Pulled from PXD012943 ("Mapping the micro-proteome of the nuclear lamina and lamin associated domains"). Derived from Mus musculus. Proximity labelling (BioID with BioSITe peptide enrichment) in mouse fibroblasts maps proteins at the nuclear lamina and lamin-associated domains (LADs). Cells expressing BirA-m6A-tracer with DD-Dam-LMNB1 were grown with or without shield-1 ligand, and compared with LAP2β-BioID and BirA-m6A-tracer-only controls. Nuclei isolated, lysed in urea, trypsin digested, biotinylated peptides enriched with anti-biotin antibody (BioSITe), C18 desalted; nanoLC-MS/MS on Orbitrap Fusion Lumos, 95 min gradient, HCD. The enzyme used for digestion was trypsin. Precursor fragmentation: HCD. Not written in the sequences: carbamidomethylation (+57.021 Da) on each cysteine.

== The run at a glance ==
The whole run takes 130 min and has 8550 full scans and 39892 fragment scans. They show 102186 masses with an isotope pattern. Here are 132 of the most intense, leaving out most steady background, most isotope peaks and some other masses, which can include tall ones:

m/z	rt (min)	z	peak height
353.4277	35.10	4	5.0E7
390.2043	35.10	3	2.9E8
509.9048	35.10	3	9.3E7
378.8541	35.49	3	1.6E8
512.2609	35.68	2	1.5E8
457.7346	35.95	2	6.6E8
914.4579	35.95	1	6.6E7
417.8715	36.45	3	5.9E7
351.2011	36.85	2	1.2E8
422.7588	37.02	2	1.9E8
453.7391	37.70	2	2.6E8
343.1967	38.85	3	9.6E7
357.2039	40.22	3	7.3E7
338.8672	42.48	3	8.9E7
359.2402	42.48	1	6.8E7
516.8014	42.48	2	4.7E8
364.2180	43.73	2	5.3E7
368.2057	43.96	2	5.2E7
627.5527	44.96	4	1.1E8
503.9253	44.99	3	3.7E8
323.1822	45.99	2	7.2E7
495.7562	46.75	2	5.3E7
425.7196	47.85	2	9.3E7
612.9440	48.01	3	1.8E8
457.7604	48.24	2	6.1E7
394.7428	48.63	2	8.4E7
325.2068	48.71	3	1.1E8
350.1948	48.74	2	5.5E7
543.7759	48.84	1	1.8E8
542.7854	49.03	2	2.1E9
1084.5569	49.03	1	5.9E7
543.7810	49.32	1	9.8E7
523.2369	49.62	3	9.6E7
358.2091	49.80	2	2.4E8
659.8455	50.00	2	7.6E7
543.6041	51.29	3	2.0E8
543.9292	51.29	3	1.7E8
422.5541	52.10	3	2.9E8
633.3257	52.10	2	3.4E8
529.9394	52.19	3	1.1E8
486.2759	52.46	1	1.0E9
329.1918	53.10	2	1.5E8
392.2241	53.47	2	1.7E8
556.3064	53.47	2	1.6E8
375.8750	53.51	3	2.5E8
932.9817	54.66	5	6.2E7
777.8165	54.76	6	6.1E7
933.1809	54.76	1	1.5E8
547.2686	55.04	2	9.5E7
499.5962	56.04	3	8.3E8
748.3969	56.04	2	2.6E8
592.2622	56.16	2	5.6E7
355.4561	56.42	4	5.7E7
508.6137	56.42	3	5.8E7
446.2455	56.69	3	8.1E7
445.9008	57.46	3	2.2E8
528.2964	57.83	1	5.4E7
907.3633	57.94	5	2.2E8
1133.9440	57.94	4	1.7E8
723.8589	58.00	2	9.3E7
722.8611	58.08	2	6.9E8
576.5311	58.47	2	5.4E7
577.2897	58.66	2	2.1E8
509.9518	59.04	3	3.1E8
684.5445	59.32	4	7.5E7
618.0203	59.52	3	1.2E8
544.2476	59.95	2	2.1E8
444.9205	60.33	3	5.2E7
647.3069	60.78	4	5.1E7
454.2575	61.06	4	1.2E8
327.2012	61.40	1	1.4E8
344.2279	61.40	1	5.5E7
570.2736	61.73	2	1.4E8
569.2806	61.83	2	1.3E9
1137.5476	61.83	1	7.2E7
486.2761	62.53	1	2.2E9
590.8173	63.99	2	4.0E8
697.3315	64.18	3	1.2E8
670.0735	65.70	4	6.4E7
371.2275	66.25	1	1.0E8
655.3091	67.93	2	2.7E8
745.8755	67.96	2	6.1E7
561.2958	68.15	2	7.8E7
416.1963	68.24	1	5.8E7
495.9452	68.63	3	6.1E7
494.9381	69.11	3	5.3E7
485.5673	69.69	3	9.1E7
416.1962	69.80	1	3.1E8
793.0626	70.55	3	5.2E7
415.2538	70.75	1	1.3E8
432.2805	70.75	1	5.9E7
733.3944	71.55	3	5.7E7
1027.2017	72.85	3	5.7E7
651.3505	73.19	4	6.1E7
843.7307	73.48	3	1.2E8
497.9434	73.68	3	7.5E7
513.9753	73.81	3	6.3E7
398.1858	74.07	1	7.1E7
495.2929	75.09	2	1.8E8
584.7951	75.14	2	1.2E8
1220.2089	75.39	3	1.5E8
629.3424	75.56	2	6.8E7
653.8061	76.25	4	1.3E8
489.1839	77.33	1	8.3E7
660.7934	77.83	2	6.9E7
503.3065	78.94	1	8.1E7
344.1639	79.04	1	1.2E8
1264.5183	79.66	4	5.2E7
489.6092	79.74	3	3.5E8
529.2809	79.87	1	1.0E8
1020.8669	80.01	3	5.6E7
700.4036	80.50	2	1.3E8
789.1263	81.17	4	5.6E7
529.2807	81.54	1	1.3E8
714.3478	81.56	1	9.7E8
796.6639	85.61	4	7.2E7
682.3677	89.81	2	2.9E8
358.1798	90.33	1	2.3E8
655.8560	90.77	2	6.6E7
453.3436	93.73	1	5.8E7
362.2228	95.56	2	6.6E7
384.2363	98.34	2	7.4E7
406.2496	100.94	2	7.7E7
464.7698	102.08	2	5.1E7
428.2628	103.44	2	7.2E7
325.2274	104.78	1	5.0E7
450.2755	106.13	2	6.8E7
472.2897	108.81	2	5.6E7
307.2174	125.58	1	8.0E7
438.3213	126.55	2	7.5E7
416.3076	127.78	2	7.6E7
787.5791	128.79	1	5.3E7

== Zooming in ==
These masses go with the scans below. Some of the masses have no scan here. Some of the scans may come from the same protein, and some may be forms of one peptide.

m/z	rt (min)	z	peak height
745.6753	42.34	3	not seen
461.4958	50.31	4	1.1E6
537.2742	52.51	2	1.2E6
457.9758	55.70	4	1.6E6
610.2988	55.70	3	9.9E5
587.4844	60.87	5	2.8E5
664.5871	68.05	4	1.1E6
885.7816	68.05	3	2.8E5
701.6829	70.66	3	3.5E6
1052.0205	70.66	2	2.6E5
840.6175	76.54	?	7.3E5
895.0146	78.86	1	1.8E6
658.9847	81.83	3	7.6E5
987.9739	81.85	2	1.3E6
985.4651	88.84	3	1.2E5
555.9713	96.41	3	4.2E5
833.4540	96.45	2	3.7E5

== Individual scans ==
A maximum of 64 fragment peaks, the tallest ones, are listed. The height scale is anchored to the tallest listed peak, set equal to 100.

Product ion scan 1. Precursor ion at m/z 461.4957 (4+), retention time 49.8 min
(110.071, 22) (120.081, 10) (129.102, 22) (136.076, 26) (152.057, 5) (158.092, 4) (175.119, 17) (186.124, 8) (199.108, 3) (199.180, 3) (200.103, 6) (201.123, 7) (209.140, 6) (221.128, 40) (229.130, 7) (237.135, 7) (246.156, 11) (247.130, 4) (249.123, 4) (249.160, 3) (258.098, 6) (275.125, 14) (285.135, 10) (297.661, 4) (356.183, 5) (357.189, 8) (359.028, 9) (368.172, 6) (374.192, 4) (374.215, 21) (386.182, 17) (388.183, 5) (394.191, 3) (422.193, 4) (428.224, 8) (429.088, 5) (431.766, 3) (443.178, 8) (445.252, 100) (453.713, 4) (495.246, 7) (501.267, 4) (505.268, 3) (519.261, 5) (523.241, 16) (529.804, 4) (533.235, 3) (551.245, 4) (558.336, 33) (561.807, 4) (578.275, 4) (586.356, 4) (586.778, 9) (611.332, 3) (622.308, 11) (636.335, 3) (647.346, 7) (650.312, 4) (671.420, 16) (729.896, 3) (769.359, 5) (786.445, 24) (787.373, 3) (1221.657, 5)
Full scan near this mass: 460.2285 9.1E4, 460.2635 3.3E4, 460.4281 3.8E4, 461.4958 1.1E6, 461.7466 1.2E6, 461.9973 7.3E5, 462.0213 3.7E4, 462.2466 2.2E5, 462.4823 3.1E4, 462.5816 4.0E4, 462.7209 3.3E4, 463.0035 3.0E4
Likeliest peptide: TFHHVYSGKDLIAQAR
Assignment confidence: 0.99
Identified fragments: 110.071 = imm(H) | 120.081 = imm(F) | 136.076 = imm(Y) | 158.092 = y1-NH3 | 175.119 = y1 | 186.124 = internal GK | 200.103 = internal AQ | 209.140 = internal HV-CO | 221.128 = a2 | 229.130 = y2-NH3 | 237.135 = internal HV | 246.156 = y2 | 247.130 = internal HH-CO | 249.123 = b2 | 275.125 = internal HH | 285.135 = internal FH | 357.189 = y3-NH3 | 368.172 = b3-H2O | 374.192 = internal HHV | 374.215 = y3 | 386.182 = b3 | 388.183 = internal SGKD | 422.193 = internal FHH | 428.224 = y4-NH3 | 445.252 = y4 | 495.246 = a4 | 523.241 = b4 | 529.804 = y10++ | 558.336 = y5 | 586.778 = b10++ | 611.332 = y11++ | 622.308 = b5 | 671.420 = y6 | 786.445 = y7 | 1221.657 = y11

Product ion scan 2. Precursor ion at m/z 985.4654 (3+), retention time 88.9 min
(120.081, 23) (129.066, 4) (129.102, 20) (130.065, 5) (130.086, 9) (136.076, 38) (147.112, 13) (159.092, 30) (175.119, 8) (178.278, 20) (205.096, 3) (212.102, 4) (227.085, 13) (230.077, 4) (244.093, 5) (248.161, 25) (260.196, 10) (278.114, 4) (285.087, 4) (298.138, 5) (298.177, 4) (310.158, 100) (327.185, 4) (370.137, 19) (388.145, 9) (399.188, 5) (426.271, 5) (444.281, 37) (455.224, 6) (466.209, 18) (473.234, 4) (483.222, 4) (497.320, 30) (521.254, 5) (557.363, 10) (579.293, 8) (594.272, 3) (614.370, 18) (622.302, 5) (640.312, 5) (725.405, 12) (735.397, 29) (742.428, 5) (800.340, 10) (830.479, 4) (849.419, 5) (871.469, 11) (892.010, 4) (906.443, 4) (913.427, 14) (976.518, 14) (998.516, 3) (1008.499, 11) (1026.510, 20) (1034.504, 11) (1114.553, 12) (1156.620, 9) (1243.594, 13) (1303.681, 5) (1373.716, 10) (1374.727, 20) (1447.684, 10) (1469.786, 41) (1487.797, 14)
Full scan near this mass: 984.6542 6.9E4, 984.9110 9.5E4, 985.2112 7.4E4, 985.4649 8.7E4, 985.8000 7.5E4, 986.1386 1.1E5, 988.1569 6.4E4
Likeliest peptide: KWTGTQFGQWDTAGFENEEQK[Biotin]LK
Assignment confidence: 0.90
Identified fragments: 120.081 = imm(F) | 129.102 = y1-H2O | 130.086 = y1-NH3 | 147.112 = y1 | 159.092 = imm(W) | 260.196 = y2 | 614.370 = y3 | 622.302 = y8++ | 725.405 = y4-NH3 | 742.428 = y4 | 849.419 = b7 | 871.469 = y5 | 906.443 = b8 | 1034.504 = b9 | 1114.553 = y7 | 1243.594 = y8 | 1447.684 = y10

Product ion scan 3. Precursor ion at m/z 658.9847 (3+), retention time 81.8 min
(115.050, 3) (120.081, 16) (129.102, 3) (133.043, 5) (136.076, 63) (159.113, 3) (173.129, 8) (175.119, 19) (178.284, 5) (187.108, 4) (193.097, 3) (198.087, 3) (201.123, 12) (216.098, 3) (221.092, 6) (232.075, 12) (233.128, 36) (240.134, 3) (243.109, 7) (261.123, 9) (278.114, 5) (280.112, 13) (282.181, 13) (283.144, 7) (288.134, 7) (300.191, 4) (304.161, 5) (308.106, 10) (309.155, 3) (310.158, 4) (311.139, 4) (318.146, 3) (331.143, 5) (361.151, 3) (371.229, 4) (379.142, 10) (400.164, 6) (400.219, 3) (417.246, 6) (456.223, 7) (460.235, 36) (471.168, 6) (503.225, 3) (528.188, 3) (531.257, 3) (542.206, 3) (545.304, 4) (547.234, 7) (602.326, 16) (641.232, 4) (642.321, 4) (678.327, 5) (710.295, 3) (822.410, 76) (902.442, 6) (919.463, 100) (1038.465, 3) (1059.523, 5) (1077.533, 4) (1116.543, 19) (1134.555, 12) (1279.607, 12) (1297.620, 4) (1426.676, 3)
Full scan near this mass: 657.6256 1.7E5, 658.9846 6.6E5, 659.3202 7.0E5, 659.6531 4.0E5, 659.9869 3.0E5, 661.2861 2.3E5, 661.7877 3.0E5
Likeliest peptide: LSVACFYGGTPYGGQIER
Assignment confidence: 0.99
Identified fragments: 115.050 = internal GG | 120.081 = imm(F) | 133.043 = imm(C(cam)) | 136.076 = imm(Y) | 159.113 = internal SV-CO | 173.129 = a2 | 175.119 = y1 | 187.108 = internal SV | 193.097 = internal YG-CO | 198.087 = internal GGT-H2O | 201.123 = b2 | 216.098 = internal GGT | 221.092 = internal YG | 232.075 = internal AC | 233.128 = internal PY-CO | 243.109 = internal GGQ | 261.123 = internal PY | 278.114 = internal YGG | 280.112 = internal CF-CO | 282.181 = b3-H2O | 283.144 = internal FY-CO | 300.191 = b3 | 304.161 = y2 | 308.106 = internal CF | 311.139 = internal FY | 318.146 = internal PYG | 331.143 = internal VAC | 371.229 = b4 | 379.142 = internal ACF | 400.219 = y3-NH3 | 417.246 = y3 | 460.235 = y8++ | 471.168 = internal CFY | 503.225 = internal PYGGQ | 528.188 = internal CFYG | 531.257 = b5 | 542.206 = internal ACFY | 545.304 = y4 | 602.326 = y5 | 642.321 = y6-NH3 | 678.327 = b6 | 822.410 = y7 | 902.442 = y8-NH3 | 919.463 = y8 | 1038.465 = b10-H2O | 1059.523 = y10-H2O | 1077.533 = y10 | 1116.543 = y11-H2O | 1134.555 = y11 | 1279.607 = y12-H2O | 1297.620 = y12 | 1426.676 = y13-H2O

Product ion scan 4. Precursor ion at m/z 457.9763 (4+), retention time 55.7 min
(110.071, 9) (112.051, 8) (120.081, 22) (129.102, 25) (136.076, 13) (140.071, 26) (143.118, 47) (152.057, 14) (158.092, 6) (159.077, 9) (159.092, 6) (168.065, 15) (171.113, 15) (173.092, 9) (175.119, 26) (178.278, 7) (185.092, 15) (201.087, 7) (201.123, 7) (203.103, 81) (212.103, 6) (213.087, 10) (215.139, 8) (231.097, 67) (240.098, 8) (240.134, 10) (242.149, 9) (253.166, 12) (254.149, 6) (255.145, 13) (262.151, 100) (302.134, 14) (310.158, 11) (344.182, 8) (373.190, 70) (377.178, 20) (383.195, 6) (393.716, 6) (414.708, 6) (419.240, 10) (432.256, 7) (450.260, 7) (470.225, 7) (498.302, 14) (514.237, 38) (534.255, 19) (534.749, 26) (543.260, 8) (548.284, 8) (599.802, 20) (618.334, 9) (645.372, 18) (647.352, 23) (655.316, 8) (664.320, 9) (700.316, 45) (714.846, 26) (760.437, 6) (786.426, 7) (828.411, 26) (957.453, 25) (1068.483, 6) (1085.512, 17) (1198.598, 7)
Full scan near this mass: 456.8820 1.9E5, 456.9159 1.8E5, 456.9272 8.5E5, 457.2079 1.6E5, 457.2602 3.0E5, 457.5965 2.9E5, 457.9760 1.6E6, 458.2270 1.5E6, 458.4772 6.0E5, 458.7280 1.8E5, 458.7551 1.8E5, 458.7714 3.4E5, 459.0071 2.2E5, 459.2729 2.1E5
Likeliest peptide: TEAVTEIQEKWHDSR
Assignment confidence: 0.99
Identified fragments: 110.071 = imm(H) | 143.118 = internal AV-CO | 158.092 = y1-NH3 | 159.092 = imm(W) | 171.113 = internal AV | 173.092 = internal EA-CO | 175.119 = y1 | 201.087 = internal EA | 201.123 = internal VT | 203.103 = a2 | 213.087 = b2-H2O | 231.097 = b2 | 242.149 = internal IQ | 262.151 = y2 | 302.134 = b3 | 344.182 = internal TEI | 377.178 = y3 | 383.195 = b4-H2O | 414.708 = y6++ | 470.225 = y7-H2O++ | 514.237 = y4 | 534.255 = y8-H2O++ | 534.749 = y8-NH3++ | 543.260 = y8++ | 599.802 = y9++ | 655.316 = y10-H2O++ | 664.320 = y10++ | 700.316 = y5 | 714.846 = y11++ | 828.411 = y6 | 957.453 = y7 | 1068.483 = y8-NH3 | 1085.512 = y8 | 1198.598 = y9

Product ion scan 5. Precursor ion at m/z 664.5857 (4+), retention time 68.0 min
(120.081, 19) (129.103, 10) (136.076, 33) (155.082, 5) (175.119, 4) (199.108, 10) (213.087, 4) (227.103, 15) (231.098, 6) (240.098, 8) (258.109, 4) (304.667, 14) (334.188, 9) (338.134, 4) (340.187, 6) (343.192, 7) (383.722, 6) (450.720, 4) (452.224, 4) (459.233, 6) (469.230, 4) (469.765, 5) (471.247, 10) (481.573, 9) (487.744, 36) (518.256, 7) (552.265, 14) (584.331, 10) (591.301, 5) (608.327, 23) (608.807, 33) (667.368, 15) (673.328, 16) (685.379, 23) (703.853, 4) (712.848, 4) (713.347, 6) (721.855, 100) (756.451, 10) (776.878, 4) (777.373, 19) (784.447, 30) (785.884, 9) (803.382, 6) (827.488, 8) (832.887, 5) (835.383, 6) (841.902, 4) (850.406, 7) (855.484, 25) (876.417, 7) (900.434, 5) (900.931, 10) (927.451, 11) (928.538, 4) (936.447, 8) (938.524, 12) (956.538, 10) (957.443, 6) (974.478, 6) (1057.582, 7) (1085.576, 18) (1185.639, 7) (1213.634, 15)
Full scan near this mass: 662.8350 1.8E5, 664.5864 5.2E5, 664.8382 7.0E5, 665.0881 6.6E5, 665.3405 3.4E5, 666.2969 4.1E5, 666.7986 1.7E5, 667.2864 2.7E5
Likeliest peptide: RWQLTVATEQPELEGPPDGYRGR
Assignment confidence: 0.99
Identified fragments: 136.076 = imm(Y) | 155.082 = internal GP | 175.119 = y1 | 199.108 = internal PE-CO | 213.087 = internal PD | 227.103 = internal PE | 231.098 = internal TE | 240.098 = internal EQ-H2O | 258.109 = internal EQ | 304.667 = y5++ | 334.188 = b5-H2O++ | 340.187 = internal PEL | 383.722 = b6-H2O++ | 450.720 = y8-NH3++ | 459.233 = y8++ | 469.230 = internal PELE | 469.765 = b8-H2O++ | 471.247 = b3 | 481.573 = y13+++ | 487.744 = y9++ | 552.265 = y10++ | 584.331 = b4 | 591.301 = y5-NH3 | 608.327 = y5 | 608.807 = y11++ | 667.368 = b5-H2O | 673.328 = y12++ | 685.379 = b5 | 712.848 = y13-H2O++ | 713.347 = y13-NH3++ | 721.855 = y13++ | 756.451 = a6 | 776.878 = y14-H2O++ | 777.373 = y14-NH3++ | 784.447 = b6 | 785.884 = y14++ | 803.382 = y7-NH3 | 827.488 = a7 | 850.406 = y15++ | 855.484 = b7 | 900.434 = y8-NH3 | 900.931 = y16++ | 927.451 = y17-H2O++ | 928.538 = a8 | 936.447 = y17++ | 938.524 = b8-H2O | 956.538 = b8 | 974.478 = y9 | 1057.582 = a9 | 1085.576 = b9 | 1185.639 = a10 | 1213.634 = b10

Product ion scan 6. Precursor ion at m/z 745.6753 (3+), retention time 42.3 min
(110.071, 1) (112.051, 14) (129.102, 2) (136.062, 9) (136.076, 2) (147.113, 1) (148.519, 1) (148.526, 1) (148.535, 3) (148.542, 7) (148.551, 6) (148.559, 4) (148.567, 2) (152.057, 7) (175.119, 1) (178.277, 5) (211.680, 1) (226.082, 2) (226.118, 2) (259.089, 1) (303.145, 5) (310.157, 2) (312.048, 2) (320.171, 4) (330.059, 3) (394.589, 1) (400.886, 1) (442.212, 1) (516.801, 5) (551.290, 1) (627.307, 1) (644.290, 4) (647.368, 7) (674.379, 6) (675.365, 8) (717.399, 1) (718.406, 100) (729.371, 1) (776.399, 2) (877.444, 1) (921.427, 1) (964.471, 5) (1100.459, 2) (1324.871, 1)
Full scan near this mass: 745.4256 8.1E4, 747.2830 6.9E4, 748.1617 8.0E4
Likeliest peptide: KQEEEPQDDTASTSK[Biotin]TSK
Assignment confidence: 0.30
Other possibilities: KQEEEPQDDTASTSKTSK[Biotin] (0.10)
These differ only in where the modification sits.
Identified fragments, assuming the first: 129.102 = y1-H2O | 147.113 = y1 | 644.290 = b5 | 776.399 = y5 | 877.444 = y6 | 964.471 = y7

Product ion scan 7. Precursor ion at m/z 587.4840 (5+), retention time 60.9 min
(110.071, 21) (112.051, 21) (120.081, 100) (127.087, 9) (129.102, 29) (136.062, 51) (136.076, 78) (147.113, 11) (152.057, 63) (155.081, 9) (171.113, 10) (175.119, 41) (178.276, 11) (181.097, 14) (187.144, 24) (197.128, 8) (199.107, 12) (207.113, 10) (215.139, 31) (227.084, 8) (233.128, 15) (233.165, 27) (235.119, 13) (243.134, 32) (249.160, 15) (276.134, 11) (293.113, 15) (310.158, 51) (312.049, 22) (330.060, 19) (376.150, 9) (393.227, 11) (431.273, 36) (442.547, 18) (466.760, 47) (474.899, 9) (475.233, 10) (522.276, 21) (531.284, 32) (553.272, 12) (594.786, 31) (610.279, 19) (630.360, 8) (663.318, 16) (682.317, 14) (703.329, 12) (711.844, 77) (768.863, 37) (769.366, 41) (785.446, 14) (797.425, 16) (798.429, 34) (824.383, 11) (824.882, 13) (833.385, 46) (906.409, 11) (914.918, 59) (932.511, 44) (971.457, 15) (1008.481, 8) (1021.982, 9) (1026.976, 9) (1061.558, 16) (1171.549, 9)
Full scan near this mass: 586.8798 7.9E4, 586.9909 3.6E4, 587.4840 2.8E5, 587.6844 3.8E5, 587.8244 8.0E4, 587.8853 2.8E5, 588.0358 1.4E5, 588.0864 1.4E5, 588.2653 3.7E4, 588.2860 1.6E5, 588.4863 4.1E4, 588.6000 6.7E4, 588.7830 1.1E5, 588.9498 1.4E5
Likeliest peptide: IFQGSFGGPTLYENPHYQSPNMHRR
Assignment confidence: 0.90
Identified fragments: 110.071 = imm(H) | 120.081 = imm(F) | 127.087 = internal GP-CO | 136.076 = imm(Y) | 155.081 = internal GP | 171.113 = internal PT-CO | 175.119 = y1 | 181.097 = internal PT-H2O | 187.144 = internal TL-CO | 197.128 = internal TL-H2O | 199.107 = internal PT | 215.139 = internal TL | 233.165 = a2 | 235.119 = internal PH | 276.134 = internal FQ | 293.113 = internal YE | 442.547 = y10+++ | 474.899 = y11+++ | 475.233 = y11+++ 13C | 594.786 = y9++ | 610.279 = y14+++ | 663.318 = y10++ | 703.329 = y11-NH3++ | 711.844 = y11++ | 768.863 = y12++ | 769.366 = y12++ 13C | 824.383 = y13-H2O++ | 824.882 = y13-H2O++ 13C | 833.385 = y13++ | 906.409 = y14-NH3++ | 914.918 = y14++ | 971.457 = y15++ | 1008.481 = y8-NH3 | 1021.982 = y16++ | 1171.549 = y9-NH3

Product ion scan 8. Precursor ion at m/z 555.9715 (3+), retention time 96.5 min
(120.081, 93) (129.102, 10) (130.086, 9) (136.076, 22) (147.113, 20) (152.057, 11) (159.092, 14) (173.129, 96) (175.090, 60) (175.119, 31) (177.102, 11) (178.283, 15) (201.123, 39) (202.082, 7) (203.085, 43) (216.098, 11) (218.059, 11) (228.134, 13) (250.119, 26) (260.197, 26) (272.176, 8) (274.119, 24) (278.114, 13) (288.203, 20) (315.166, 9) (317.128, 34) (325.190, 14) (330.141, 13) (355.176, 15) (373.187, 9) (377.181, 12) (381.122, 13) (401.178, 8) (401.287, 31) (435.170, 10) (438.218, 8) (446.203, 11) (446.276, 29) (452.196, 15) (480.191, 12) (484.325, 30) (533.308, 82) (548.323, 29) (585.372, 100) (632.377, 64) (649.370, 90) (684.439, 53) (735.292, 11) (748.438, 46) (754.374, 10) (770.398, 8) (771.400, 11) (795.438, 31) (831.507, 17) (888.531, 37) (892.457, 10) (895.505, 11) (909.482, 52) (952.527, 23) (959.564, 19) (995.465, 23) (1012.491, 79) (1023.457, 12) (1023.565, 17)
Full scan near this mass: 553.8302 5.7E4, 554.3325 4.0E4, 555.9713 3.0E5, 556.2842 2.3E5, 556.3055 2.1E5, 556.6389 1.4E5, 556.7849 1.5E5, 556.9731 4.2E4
Likeliest peptide: SLINSQAGFVTM[Oxidation]ILR
Assignment confidence: 0.99
Identified fragments: 120.081 = imm(F) | 173.129 = a2 | 175.119 = y1 | 201.123 = b2 | 288.203 = y2 | 315.166 = internal INS | 325.190 = y5++ | 330.141 = internal NSQ | 401.178 = internal NSQA | 401.287 = y3 | 484.325 = y4-CH4SO | 548.323 = y4 | 585.372 = y5-CH4SO | 649.370 = y5 | 684.439 = y6-CH4SO | 748.438 = y6 | 754.374 = b8-NH3 | 771.400 = b8 | 831.507 = y7-CH4SO | 888.531 = y8-CH4SO | 895.505 = y7 | 952.527 = y8 | 959.564 = y9-CH4SO | 1023.565 = y9

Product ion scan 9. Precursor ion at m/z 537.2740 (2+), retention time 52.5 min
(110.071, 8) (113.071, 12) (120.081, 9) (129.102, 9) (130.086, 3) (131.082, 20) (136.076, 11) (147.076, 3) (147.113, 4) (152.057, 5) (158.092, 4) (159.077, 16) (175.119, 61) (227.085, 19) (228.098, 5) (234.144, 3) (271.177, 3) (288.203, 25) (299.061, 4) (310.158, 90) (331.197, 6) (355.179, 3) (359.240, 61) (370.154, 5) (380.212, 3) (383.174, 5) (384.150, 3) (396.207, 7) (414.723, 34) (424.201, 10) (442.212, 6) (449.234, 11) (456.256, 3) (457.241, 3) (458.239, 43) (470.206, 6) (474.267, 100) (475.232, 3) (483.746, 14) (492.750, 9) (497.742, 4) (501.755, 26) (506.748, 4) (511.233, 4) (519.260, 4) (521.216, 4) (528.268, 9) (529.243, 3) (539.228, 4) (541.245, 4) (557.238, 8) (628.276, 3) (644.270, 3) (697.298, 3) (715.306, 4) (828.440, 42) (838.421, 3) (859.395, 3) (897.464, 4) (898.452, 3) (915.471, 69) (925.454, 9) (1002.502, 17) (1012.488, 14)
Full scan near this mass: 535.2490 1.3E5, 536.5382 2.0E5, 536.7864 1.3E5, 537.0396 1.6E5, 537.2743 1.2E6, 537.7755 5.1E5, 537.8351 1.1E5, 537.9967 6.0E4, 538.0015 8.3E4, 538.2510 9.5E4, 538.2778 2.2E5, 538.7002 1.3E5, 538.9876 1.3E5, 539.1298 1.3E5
Likeliest peptide: ASSK[Biotin]DAIR
Assignment confidence: 0.90
Identified fragments: 131.082 = a2 | 158.092 = y1-NH3 | 159.077 = b2 | 175.119 = y1 | 228.098 = b3-H2O | 271.177 = y2-NH3 | 288.203 = y2 | 359.240 = y3 | 414.723 = y5++ | 424.201 = internal SK[Biotin]-H2O | 442.212 = internal SK[Biotin] | 449.234 = y6-H2O++ | 456.256 = y4-H2O | 457.241 = y4-NH3 | 458.239 = y6++ | 470.206 = internal K[Biotin]D | 474.267 = y4 | 492.750 = y7-H2O++ | 501.755 = y7++ | 511.233 = internal SSK[Biotin]-H2O | 528.268 = precursor-H2O++ | 529.243 = internal SSK[Biotin] | 539.228 = internal SK[Biotin]D-H2O | 541.245 = internal K[Biotin]DA | 557.238 = internal SK[Biotin]D | 628.276 = internal SK[Biotin]DA | 644.270 = internal SSK[Biotin]D | 697.298 = b5-H2O | 715.306 = b5 | 828.440 = y5 | 897.464 = y6-H2O | 898.452 = y6-NH3 | 915.471 = y6 | 1002.502 = y7

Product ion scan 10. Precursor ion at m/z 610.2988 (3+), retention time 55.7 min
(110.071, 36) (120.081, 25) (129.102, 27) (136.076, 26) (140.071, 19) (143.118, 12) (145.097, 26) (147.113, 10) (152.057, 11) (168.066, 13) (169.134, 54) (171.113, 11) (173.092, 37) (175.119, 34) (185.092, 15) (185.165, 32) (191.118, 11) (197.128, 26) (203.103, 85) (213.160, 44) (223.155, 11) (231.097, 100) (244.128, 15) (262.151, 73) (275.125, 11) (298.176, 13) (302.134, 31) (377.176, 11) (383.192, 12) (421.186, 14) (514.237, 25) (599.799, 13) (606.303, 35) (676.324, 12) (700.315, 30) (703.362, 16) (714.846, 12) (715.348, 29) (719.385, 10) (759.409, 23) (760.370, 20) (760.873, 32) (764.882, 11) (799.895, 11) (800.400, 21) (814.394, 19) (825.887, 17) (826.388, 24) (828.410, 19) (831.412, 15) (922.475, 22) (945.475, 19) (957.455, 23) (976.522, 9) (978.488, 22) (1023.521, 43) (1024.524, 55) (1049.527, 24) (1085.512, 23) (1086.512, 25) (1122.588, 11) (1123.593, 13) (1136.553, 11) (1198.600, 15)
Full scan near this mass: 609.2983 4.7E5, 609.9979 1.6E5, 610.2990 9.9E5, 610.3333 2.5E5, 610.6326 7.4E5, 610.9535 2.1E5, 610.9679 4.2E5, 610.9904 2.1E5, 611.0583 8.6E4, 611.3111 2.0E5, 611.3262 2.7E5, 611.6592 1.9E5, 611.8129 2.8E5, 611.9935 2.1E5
Same neutral mass as scan 4, in a different charge state and at about the same time. Shared peaks include that scan's y4, y5, y6, y7, y8, y9, y9++ and y11++.
Likeliest peptide: TEAVTEIQEKWHDSR
Assignment confidence: 0.99
Identified fragments: 110.071 = imm(H) | 175.119 = y1 | 203.103 = a2 | 231.097 = b2 | 262.151 = y2 | 302.134 = b3 | 377.176 = y3 | 383.192 = b4-H2O | 514.237 = y4 | 599.799 = y9++ | 700.315 = y5 | 714.846 = y11++ | 799.895 = y13++ | 800.400 = y13++ 13C | 828.410 = y6 | 957.455 = y7 | 1085.512 = y8 | 1086.512 = y8 13C | 1198.600 = y9

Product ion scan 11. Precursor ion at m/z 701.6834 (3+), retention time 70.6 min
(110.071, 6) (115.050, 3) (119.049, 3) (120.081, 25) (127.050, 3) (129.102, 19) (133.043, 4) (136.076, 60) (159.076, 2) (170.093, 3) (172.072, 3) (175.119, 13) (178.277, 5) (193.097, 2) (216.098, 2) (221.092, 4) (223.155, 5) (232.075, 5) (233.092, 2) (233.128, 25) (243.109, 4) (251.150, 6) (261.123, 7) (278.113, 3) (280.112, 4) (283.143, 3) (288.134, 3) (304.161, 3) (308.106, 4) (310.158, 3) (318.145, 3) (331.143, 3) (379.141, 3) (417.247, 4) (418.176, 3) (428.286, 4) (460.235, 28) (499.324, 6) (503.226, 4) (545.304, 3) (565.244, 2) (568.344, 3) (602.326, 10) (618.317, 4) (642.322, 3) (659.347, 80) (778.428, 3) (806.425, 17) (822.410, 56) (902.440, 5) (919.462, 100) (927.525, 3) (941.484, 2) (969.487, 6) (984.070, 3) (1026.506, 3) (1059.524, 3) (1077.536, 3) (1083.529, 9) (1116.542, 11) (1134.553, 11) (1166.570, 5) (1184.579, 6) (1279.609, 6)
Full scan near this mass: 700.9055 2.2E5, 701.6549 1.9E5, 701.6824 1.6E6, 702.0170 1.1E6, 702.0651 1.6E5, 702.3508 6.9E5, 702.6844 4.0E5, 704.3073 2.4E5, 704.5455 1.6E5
Compared with scan 3, the neutral mass is about 128.10 Da heavier. Recurring here: that scan's y3, y4, y5, y7, y8, y8++, y10 and y11. Moved by the same mass: that scan's b3 to 428.286 (b4 here), b4 to 499.324 (b5 here), b6 to 806.425 (b7 here).
Likeliest peptide: KLSVACFYGGTPYGGQIER
Assignment confidence: 0.99
Identified fragments: 115.050 = internal GG | 120.081 = imm(F) | 133.043 = imm(C(cam)) | 136.076 = imm(Y) | 159.076 = internal GT | 175.119 = y1 | 193.097 = internal YG-CO | 216.098 = internal GGT | 221.092 = internal YG | 232.075 = internal AC | 233.128 = internal PY-CO | 243.109 = internal GGQ | 261.123 = internal PY | 278.113 = internal YGG | 280.112 = internal CF-CO | 304.161 = y2 | 308.106 = internal CF | 318.145 = internal PYG | 331.143 = internal VAC | 379.141 = internal ACF | 417.247 = y3 | 418.176 = internal SVAC | 428.286 = b4 | 460.235 = y8++ | 499.324 = b5 | 503.226 = internal PYGGQ | 545.304 = y4 | 602.326 = y5 | 642.322 = b6-NH3 | 778.428 = a7 | 806.425 = b7 | 822.410 = y7 | 902.440 = y8-NH3 | 919.462 = y8 | 969.487 = b8 | 1026.506 = b9 | 1059.524 = y10-H2O | 1077.536 = y10 | 1083.529 = b10 | 1116.542 = y11-H2O | 1134.553 = y11 | 1166.570 = b11-H2O | 1184.579 = b11 | 1279.609 = y12-H2O

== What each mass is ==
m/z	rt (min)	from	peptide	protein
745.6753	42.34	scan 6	KQEEEPQDDTASTSK[Biotin]TSK (only a guess)	Ddx21, if the peptide is right
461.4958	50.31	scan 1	TFHHVYSGKDLIAQAR	Ddx21
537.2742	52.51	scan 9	ASSK[Biotin]DAIR	Ddx21
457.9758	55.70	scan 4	TEAVTEIQEKWHDSR	Ddx21
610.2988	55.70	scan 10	TEAVTEIQEKWHDSR	Ddx21
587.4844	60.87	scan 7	IFQGSFGGPTLYENPHYQSPNMHRR	Brix1
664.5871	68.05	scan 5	RWQLTVATEQPELEGPPDGYRGR	Ddx21
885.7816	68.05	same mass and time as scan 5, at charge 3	RWQLTVATEQPELEGPPDGYRGR	Ddx21
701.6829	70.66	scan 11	KLSVACFYGGTPYGGQIER	Ddx21
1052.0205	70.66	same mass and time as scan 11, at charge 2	KLSVACFYGGTPYGGQIER	Ddx21
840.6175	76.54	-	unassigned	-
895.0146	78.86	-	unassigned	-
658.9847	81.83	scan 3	LSVACFYGGTPYGGQIER	Ddx21
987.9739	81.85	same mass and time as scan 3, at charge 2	LSVACFYGGTPYGGQIER	Ddx21
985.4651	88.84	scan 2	KWTGTQFGQWDTAGFENEEQK[Biotin]LK	Knop1
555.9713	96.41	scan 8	SLINSQAGFVTM[Oxidation]ILR	Ddx21
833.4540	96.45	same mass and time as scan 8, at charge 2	SLINSQAGFVTM[Oxidation]ILR	Ddx21

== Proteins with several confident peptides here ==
- Scans 1, 3, 4, 5, 8, 9, 10 and 11: 7 peptides of Nucleolar RNA helicase 2 (Ddx21, Q9JIK5). These scans cover residues 288-303, 358-376, 646-653, 700-714 and 759-796 of its 851 residues. Scan 6 may belong here too.